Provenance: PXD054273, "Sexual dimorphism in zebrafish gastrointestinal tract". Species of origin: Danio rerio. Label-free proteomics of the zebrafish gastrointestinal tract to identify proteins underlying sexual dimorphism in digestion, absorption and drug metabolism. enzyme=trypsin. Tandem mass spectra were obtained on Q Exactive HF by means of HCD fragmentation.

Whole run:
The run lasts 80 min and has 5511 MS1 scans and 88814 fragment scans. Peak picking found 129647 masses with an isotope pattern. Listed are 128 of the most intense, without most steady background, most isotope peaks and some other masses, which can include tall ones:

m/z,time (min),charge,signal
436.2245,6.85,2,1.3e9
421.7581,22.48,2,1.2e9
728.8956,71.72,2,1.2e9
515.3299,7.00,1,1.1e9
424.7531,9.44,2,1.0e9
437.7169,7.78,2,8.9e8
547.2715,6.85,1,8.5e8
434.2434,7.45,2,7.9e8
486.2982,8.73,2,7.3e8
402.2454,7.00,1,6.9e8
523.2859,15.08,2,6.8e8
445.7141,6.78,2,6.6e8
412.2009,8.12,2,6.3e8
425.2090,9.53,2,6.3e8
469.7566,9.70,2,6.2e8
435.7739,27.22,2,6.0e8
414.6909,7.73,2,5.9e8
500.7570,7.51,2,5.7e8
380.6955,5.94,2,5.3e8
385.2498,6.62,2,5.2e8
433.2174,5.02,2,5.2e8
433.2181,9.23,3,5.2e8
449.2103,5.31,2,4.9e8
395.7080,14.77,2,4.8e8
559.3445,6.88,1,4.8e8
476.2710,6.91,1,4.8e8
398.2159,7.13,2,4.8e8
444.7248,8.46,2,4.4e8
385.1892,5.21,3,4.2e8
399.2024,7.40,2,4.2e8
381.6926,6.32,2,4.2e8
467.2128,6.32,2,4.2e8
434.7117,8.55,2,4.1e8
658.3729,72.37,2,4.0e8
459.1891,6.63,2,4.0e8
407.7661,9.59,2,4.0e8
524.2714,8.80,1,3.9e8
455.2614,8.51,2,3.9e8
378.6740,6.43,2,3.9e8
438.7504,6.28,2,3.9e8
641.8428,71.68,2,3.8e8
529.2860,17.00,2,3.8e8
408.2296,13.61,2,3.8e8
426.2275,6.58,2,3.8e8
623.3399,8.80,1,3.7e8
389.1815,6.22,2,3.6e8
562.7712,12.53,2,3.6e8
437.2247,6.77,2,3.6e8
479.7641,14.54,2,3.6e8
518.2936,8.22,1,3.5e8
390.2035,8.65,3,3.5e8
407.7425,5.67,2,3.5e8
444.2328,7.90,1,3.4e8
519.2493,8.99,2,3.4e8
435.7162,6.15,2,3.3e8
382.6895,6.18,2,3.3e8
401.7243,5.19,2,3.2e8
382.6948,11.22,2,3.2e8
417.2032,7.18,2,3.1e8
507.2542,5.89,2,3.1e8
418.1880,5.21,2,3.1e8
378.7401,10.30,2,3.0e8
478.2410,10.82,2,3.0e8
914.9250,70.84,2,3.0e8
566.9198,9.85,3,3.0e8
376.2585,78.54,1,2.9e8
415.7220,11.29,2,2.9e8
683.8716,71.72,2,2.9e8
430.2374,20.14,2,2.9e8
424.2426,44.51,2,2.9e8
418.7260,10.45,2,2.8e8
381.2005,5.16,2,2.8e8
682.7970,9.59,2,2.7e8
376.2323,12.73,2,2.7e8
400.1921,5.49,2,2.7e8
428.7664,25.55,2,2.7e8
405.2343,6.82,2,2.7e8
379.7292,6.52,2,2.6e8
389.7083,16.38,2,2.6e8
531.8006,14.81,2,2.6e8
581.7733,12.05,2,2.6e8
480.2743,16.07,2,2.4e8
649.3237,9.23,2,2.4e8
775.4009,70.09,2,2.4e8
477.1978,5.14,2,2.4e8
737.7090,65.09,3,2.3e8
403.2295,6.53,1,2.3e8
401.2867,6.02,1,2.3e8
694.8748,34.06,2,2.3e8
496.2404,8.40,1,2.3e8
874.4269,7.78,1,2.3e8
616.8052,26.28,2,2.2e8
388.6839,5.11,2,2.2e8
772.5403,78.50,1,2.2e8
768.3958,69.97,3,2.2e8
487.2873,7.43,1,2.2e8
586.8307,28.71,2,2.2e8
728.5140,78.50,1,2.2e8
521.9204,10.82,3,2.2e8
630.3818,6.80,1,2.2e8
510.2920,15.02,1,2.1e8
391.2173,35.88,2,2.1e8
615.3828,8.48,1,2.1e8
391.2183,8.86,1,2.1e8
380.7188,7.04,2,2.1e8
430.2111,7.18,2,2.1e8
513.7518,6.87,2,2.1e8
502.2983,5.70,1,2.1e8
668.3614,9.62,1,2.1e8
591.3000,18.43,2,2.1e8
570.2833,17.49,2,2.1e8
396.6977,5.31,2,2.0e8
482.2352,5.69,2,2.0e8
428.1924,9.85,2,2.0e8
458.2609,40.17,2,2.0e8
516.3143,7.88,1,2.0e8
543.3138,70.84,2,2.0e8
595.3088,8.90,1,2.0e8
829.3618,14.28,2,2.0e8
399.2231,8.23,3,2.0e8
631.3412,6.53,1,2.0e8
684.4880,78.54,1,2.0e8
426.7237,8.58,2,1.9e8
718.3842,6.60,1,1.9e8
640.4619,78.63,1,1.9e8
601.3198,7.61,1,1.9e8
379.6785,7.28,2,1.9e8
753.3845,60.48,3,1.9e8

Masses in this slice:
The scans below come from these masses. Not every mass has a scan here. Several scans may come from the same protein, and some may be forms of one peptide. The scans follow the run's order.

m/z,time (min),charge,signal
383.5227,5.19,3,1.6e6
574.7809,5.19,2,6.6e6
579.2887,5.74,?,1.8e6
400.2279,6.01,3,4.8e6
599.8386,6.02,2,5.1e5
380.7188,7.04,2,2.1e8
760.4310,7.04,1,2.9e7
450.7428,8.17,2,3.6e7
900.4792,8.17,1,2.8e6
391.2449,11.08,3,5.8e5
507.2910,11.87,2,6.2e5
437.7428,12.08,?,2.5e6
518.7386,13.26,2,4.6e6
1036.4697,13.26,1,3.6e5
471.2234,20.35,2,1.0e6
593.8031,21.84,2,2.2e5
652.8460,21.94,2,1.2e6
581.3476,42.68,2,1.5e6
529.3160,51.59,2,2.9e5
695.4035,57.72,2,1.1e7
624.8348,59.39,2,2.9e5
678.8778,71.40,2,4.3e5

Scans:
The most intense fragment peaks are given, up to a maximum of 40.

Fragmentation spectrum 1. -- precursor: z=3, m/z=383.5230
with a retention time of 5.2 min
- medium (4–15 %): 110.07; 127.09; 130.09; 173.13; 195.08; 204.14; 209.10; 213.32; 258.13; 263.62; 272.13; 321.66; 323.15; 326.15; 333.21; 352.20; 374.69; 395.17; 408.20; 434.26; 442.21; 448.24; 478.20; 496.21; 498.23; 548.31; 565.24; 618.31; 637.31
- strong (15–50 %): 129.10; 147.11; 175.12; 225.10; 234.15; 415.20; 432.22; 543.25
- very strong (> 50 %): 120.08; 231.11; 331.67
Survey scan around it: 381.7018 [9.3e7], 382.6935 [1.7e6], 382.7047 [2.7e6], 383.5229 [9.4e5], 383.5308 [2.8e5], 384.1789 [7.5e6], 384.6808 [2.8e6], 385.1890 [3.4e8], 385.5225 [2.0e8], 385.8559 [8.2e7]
Fragment annotation:
ion	m/z
y1 +K	147.11
y2 +S	234.15
y3 +V	333.21
y4 +T	434.26
y5 +N	548.31
b2 +SH	225.10
b3 +T	326.15
y1-H2O	129.10
y1-NH3	130.09
y6-NH3	618.31
b4-H2O	395.17
b5-H2O	496.21
immonium H	110.07
Possible identities:
1) SHTSTSNTVSK, confident, 99%
Source protein: Caveolae-associated protein 2b (cavin2b, F1R665)

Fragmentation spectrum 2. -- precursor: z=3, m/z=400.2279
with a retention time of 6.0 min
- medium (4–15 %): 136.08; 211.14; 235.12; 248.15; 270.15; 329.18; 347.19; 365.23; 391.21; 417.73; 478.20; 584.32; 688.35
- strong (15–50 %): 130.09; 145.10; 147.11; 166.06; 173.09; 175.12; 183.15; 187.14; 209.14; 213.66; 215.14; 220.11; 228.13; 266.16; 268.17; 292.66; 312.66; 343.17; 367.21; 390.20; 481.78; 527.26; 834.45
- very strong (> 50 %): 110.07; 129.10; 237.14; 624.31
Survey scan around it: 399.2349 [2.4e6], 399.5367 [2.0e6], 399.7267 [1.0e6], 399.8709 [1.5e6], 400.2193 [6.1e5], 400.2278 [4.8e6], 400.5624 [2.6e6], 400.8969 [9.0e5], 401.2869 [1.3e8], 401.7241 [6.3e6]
Fragment annotation:
ion	m/z
y1 +K	147.11
y4 +AGD	390.20
y5 +H	527.26
y6 +P	624.31
y6²⁺	312.66
y8 +PL	834.45
y8²⁺	417.73
y9²⁺ +K	481.78
y10³⁺ +H	367.21
b2 +VH	237.14
b3 +K	365.23
y1-H2O	129.10
y1-NH3	130.09
a2	209.14
int(PL-CO)	183.15
int(PL)	211.14
int(PH)	235.12
int(HK)	266.16
int(PHAGD)	478.20
immonium H	110.07
Possible identities:
1) VHKPLPHAGDK, confident, 99%
Source protein: Cystatin-B (cst14b.1, A0A2R8QDV2)

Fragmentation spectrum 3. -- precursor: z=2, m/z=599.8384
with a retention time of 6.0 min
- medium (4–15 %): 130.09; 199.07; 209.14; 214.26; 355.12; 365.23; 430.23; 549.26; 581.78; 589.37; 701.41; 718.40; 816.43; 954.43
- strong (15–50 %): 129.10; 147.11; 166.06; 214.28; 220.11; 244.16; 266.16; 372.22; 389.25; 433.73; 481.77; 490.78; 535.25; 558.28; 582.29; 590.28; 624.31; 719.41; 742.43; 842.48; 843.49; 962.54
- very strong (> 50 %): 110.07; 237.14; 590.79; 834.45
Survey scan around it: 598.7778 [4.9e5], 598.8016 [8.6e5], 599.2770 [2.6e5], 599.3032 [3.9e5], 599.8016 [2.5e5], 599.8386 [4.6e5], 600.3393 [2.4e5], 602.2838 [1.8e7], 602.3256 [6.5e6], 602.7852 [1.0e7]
The same neutral mass as scan 2, at another charge and at about the same time. The peaks in common include scan 2's b2, b3, y1, y6 and y8.
Fragment annotation:
ion	m/z
y1 +K	147.11
y6	624.31
y8 +PL	834.45
y9 +K	962.54
b2 +VH	237.14
b3 +K	365.23
y1-H2O	129.10
y1-NH3	130.09
a2	209.14
immonium H	110.07
Possible identities:
1) VHKPLPHAGDK, probable, 90%
Source protein: Cystatin-B (cst14b.1, A0A2R8QDV2)

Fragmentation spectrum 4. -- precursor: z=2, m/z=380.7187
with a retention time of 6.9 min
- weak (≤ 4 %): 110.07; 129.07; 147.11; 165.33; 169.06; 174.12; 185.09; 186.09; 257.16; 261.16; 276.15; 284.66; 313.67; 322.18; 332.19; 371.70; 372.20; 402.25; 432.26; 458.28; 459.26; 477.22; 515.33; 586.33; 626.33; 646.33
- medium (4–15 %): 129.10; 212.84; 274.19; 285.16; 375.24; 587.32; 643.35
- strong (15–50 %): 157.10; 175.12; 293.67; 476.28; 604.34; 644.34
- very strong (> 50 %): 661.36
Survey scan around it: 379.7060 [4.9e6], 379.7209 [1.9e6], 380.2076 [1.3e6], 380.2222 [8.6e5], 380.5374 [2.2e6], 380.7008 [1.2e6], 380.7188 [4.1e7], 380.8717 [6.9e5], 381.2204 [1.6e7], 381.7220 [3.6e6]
Fragment annotation:
ion	m/z
y1 +R	175.12
y2 +V	274.19
y3 +T	375.24
y4 +T	476.28
y5 +Q	604.34
y6 +G	661.36
b2 +VG	157.10
b3 +Q	285.16
y4-H2O	458.28
y4-NH3	459.26
y5-NH3	587.32
y5-H2O²⁺	293.67
y6-H2O	643.35
y6-NH3	644.34
y6-H2O²⁺	322.18
a2	129.10
a3	257.16
precursor-NH3²⁺	372.20
int(GQ)	186.09
Possible identities:
1) VGQTTVR, confident, 99%
Source protein: ATP synthase subunit g (atp5l, Q6P6E0)

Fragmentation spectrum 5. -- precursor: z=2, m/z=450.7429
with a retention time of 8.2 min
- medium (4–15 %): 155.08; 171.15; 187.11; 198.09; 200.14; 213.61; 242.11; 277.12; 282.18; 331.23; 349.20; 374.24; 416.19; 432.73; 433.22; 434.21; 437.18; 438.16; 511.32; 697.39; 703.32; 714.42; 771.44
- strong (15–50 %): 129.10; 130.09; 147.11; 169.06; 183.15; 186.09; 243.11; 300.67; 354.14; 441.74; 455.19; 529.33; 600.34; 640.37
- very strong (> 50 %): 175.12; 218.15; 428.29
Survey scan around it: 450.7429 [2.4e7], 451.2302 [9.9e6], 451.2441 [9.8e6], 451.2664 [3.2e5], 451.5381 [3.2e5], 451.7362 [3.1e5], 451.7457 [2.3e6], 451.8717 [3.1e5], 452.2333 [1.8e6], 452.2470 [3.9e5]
Fragment annotation:
ion	m/z
y1 +K	147.11
y3 +VQ	374.24
y5 +PE	600.34
y5²⁺	300.67
y1-H2O	129.10
y1-NH3	130.09
precursor-H2O²⁺	441.74
Possible identities:
1) QATPEVQK, probable, 90%
Source protein: Cystatin-B (cst14b.1, A0A2R8QDV2)

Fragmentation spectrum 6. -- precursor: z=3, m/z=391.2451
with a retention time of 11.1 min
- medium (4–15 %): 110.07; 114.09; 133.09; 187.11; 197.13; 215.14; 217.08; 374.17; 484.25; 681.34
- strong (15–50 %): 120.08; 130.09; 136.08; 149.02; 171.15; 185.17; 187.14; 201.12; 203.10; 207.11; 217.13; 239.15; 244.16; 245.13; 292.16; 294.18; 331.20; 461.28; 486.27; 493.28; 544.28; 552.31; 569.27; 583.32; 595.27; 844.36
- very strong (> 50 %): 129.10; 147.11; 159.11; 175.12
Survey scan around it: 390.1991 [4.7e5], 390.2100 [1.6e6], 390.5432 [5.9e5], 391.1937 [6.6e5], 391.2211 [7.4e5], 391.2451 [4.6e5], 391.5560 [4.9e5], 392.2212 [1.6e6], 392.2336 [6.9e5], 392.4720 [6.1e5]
Fragment annotation:
ion	m/z
y1 +K	147.11
y3 +PS	331.20
y1-H2O	129.10
y1-NH3	130.09
b5-NH3	583.32
b5-NH3²⁺	292.16
b8-NH3²⁺	461.28
Possible identities:
1) KVVC[Carbamidomethyl]ILKPSK, possible, 55%
Source protein: Retinol-binding protein 5 (rbp5, A0A8M1PFE1), if the peptide is right

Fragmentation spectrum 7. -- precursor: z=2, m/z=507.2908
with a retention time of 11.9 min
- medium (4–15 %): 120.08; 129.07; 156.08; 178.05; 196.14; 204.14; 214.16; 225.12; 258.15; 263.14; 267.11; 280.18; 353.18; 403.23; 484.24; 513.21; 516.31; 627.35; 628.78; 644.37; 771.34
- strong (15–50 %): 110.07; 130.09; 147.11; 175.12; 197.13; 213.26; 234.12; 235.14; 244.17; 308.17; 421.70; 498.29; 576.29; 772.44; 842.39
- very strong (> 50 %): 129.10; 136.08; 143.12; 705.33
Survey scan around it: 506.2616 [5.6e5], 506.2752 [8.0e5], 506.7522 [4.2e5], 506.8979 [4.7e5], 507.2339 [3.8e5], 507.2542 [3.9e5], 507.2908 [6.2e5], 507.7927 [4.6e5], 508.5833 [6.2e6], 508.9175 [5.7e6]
Fragment annotation:
ion	m/z
y1 +K	147.11
y3 +QQ	403.23
y4 +I	516.31
y5 +Q	644.37
y7 +GA	772.44
y1-H2O	129.10
y1-NH3	130.09
y2-NH3	258.15
y5-NH3	627.35
b2-NH3	225.12
b4-NH3	353.18
a2	214.16
precursor-H2O²⁺	498.29
Possible identities:
1) QLGAQIQQK, confident, 99%
Source protein: Protein unc-45 homolog A (unc45a, Q567I0)

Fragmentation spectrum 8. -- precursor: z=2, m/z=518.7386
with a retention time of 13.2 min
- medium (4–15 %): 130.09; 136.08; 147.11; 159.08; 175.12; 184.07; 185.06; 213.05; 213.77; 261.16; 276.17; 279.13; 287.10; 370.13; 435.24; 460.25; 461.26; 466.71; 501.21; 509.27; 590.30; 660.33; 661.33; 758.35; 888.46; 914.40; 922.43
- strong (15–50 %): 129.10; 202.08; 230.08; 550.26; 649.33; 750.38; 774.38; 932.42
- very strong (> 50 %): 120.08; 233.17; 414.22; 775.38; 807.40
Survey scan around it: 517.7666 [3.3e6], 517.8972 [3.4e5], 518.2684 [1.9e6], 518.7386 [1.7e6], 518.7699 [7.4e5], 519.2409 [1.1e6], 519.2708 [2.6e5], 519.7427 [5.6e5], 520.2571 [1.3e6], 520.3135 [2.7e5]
Fragment annotation:
ion	m/z
y2 +PY	279.13
y3 +R	435.24
y4 +D	550.26
y5 +V	649.33
y6 +T	750.38
y7 +G	807.40
y8 +D	922.43
b2 +ND	230.08
b3 +G	287.10
b7	758.35
b2-NH3	213.05
b4-H2O	370.13
a2	202.08
immonium Y	136.08
Possible identities:
1) NDGTVDRPY, confident, 99%
Source protein: Choline transporter-like protein (slc44a2, E7F1Z8)

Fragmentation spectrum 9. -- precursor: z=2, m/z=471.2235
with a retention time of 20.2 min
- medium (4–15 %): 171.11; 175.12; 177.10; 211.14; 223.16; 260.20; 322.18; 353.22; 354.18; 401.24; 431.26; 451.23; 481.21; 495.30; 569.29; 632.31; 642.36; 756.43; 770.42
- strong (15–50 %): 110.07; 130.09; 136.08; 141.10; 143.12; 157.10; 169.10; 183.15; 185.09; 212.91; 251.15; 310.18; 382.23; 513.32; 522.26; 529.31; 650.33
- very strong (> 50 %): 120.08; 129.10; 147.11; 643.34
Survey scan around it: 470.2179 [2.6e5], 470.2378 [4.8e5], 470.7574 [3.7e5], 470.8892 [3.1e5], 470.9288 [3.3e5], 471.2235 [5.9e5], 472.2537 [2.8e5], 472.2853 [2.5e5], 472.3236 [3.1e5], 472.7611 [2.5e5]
Fragment annotation:
ion	m/z
y1 +K	147.11
y2 +L	260.20
y4 +DM[Oxidation]	522.26
y5 +Q	650.33
y1-H2O	129.10
y1-NH3	130.09
y5-H2O	632.31
immonium F	120.08
Possible identities:
1) SGFQDM[Oxidation]LK, confident, 99%
Source protein: ATP synthase subunit g (atp5l, Q6P6E0)

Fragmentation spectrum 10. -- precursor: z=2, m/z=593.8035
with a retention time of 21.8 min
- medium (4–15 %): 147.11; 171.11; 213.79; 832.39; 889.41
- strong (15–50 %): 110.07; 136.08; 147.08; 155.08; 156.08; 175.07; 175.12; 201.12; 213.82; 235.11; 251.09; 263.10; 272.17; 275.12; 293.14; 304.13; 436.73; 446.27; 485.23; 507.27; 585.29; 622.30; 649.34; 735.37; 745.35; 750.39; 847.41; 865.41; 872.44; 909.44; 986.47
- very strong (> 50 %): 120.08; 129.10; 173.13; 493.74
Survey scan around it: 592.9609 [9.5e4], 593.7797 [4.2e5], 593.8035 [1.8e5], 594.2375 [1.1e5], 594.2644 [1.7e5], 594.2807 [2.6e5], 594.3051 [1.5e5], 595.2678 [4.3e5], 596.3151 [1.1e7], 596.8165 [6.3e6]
Fragment annotation:
ion	m/z
y1 +R	175.12
y4 +GFQ	507.27
y5 +D	622.30
y6 +L	735.37
y7 +H	872.44
y7²⁺	436.73
y8 +N	986.47
y8²⁺	493.74
b2 +SI	201.12
y8-NH3²⁺	485.23
a2	173.13
precursor-NH3²⁺	585.29
immonium H	110.07
immonium F	120.08
Possible identities:
1) SINHLDGFQR, confident, 99%
Source protein: Phosphatidylinositol-3-phosphatase SAC1-B (sacm1lb, A1L244)

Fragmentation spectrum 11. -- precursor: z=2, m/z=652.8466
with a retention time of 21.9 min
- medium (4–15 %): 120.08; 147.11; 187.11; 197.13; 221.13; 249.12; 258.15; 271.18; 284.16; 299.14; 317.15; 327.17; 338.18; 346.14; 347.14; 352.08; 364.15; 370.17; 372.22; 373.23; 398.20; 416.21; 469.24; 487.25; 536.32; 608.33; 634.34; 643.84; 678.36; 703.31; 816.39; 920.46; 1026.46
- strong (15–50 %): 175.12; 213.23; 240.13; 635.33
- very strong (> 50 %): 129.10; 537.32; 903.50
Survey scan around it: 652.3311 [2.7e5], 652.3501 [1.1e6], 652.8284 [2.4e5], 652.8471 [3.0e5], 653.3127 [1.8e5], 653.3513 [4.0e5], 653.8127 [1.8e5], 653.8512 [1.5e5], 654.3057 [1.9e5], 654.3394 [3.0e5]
Fragment annotation:
ion	m/z
y1 +K	147.11
y8	903.50
y1-H2O	129.10
y6-H2O²⁺	338.18
precursor-H2O²⁺	643.84
immonium F	120.08
Possible identities:
1) GSEKPLEQAFAK, possible, 55%
Source protein: Phosphatidylinositol-3-phosphatase SAC1-B (sacm1lb, A1L244), if the peptide is right

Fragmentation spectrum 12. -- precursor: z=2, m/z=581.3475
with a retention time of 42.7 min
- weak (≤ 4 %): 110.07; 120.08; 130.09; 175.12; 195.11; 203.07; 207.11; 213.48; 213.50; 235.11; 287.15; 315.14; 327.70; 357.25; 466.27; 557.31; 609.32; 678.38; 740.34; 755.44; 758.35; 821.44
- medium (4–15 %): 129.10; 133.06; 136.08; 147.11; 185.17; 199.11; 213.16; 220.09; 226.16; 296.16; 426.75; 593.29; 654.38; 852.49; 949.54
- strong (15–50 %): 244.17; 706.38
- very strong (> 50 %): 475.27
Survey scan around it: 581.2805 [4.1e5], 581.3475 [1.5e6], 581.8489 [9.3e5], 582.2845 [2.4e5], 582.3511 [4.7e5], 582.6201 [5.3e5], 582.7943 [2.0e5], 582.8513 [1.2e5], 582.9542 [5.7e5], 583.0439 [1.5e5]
Fragment annotation:
ion	m/z
y1 +K	147.11
y2 +P	244.17
y3 +I	357.25
y6 +PAE	654.38
y6²⁺	327.70
y7 +T	755.44
y8 +P	852.49
y8²⁺	426.75
y9 +P	949.54
y9²⁺	475.27
b2 +LV	213.16
y1-H2O	129.10
y1-NH3	130.09
y2-H2O	226.16
y9-H2O²⁺	466.27
a2	185.17
int(PP)	195.11
int(PT)	199.11
int(PPT)	296.16
int(PPTPAE)	593.29
int(PTPAEI)	609.32
Possible identities:
1) LVPPTPAEIPK, confident, 99%
Source protein: ATP synthase subunit g (atp5l, Q6P6E0)

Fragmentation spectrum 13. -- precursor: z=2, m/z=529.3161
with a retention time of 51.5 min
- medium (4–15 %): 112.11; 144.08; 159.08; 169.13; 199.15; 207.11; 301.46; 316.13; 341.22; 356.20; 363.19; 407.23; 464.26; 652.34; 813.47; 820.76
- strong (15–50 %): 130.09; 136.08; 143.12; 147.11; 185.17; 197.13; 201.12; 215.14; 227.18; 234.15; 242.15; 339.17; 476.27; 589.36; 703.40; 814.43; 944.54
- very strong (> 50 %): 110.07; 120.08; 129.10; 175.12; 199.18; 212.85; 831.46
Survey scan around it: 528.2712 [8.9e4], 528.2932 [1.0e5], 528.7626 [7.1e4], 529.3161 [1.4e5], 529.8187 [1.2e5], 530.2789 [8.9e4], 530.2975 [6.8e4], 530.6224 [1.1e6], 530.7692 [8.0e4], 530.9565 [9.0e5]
Fragment annotation:
ion	m/z
y1 +K	147.11
y2 +S	234.15
y3 +E	363.19
y4 +L	476.27
y5 +L	589.36
y6 +N	703.40
y7 +Q	831.46
y8 +L	944.54
b2 +LL	227.18
y1-H2O	129.10
y1-NH3	130.09
y7-NH3	814.43
y7-H2O²⁺	407.23
y8-NH3²⁺	464.26
a2	199.18
int(LQ)	242.15
int(NLL)	341.22
int(LQN)	356.20
Possible identities:
1) LLQNLLESK, confident, 99%
Source protein: Protein unc-45 homolog A (unc45a, Q567I0)

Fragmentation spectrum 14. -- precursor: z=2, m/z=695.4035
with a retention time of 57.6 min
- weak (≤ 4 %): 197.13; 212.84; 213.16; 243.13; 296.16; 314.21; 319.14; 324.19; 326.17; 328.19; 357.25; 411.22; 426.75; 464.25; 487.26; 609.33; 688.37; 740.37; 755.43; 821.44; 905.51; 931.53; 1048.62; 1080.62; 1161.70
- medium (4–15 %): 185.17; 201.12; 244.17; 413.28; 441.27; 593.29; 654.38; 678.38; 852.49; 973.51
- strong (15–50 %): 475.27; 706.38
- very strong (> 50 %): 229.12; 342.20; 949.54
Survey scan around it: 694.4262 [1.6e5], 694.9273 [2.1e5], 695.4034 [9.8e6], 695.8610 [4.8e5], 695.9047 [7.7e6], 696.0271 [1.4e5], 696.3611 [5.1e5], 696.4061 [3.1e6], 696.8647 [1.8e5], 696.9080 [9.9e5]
Compared with scan 12, this peptide measures about 228.11 Da heavier. Shared peaks include that scan's y2, y3, y6, y7, y8, y8²⁺, y9 and y9²⁺. Shifted by that mass: that scan's b2 to 441.27 (b4 here).
Fragment annotation:
ion	m/z
y2 +PK	244.17
y3 +I	357.25
y6 +PAE	654.38
y7 +T	755.43
y8 +P	852.49
y8²⁺	426.75
y9 +P	949.54
y9²⁺	475.27
y10 +V	1048.62
y11 +L	1161.70
b2 +VE	229.12
b3 +L	342.20
b4 +V	441.27
y9-H2O	931.53
b3-H2O	324.19
a2	201.12
a3	314.21
a4	413.28
int(LV-CO)	185.17
int(VP)	197.13
int(LV)	213.16
int(EL)	243.13
int(PPT)	296.16
int(PAEI)	411.22
int(PPTPA)	464.25
int(PPTPAE)	593.29
int(PTPAEI)	609.33
Possible identities:
1) VELVPPTPAEIPK, confident, 99%
Source protein: ATP synthase subunit g (atp5l, Q6P6E0)

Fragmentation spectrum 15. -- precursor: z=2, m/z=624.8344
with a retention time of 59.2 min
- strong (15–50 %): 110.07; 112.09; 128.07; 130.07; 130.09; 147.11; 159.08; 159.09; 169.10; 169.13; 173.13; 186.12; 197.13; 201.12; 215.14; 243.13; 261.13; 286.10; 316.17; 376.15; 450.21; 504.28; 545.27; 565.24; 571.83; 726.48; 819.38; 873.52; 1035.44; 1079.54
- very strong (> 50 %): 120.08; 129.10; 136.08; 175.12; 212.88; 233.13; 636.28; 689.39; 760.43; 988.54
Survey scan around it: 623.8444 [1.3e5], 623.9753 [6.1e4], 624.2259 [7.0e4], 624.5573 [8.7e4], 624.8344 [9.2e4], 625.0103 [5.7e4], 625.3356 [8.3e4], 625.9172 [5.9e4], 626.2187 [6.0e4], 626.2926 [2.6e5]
Fragment annotation:
ion	m/z
y1 +R	175.12
y6	689.39
y7 +A	760.43
y8 +L	873.52
y9 +D	988.54
b2 +M[Oxidation]L	261.13
b3 +D	376.15
b2-CH4SO	197.13
a2	233.13
immonium R-NH3	112.09
Possible identities:
1) M[Oxidation]LDLASLQSVR, confident, 99%
Source protein: Uncharacterized protein isoform X1 (si:ch211-107o10.3, A0A8M2BG52)

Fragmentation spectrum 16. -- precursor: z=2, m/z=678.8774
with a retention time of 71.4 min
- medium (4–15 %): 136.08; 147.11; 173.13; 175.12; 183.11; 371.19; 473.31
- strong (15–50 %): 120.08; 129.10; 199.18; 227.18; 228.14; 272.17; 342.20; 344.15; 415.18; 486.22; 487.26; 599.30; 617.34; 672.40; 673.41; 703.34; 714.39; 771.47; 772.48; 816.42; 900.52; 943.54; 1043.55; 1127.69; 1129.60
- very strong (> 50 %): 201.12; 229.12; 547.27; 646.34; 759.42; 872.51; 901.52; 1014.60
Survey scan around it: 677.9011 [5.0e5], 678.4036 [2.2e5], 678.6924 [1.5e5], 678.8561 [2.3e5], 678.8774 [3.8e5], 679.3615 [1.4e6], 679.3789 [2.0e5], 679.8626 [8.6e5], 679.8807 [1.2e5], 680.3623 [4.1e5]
Fragment annotation:
ion	m/z
y1 +R	175.12
y4 +PNT	487.26
y6 +TD	703.34
y7 +L	816.42
y9 +NI	1043.55
b2 +SL	201.12
b2-H2O	183.11
a2	173.13
Possible identities:
1) SLLNILTDPNTR, confident, 99%
Source protein: Mediator of RNA polymerase II transcription subunit 15 (med15, Q7ZVN7)
Likely co-fragmented peptide: DLDAAILVGSMPR (2+), giving b2 229.12, y2 272.17, b3 344.15, b4 415.18, b5 486.22, y5 547.27, b6 599.30, y6 646.34, y7 759.42, y8 872.51, y9 943.54, y11 1129.60

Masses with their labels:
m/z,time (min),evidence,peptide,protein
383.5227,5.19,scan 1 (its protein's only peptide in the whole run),SHTSTSNTVSK,cavin2b (rests on one peptide)
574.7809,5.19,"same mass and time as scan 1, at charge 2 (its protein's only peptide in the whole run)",SHTSTSNTVSK,cavin2b (rests on one peptide)
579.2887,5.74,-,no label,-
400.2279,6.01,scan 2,VHKPLPHAGDK,cst14b.1
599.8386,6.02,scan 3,VHKPLPHAGDK,cst14b.1
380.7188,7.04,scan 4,VGQTTVR,atp5l
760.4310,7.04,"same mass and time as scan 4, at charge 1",VGQTTVR,atp5l
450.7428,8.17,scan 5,QATPEVQK,cst14b.1
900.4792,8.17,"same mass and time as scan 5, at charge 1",QATPEVQK,cst14b.1
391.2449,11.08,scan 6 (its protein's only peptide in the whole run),KVVC[Carbamidomethyl]ILKPSK (uncertain),"rbp5, if the peptide is right (rests on one peptide)"
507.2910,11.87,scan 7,QLGAQIQQK,unc45a
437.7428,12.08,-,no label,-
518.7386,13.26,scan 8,NDGTVDRPY,slc44a2
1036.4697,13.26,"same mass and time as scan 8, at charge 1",NDGTVDRPY,slc44a2
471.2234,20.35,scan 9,SGFQDM[Oxidation]LK,atp5l
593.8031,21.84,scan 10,SINHLDGFQR,sacm1lb
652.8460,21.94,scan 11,GSEKPLEQAFAK (uncertain),"sacm1lb, if the peptide is right"
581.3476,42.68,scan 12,LVPPTPAEIPK,atp5l
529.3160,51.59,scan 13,LLQNLLESK,unc45a
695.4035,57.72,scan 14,VELVPPTPAEIPK,atp5l
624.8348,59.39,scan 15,M[Oxidation]LDLASLQSVR,si:ch211-107o10.3
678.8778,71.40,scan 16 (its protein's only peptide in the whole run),SLLNILTDPNTR,med15 (rests on one peptide)

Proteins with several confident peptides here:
- Scans 2, 3 and 5: 2 peptides of Cystatin-B (cst14b.1, A0A2R8QDV2). These scans cover residues 14-21 and 72-82 of its 101 residues.
- Scans 4, 9, 12 and 14: 4 peptides of ATP synthase subunit g (atp5l, Q6P6E0). These scans cover residues 36-48, 51-58 and 65-71 of its 103 residues.
- Scans 7 and 13: 2 peptides of Protein unc-45 homolog A (unc45a, Q567I0). These scans cover residues 118-126 and 182-190 of its 218 residues.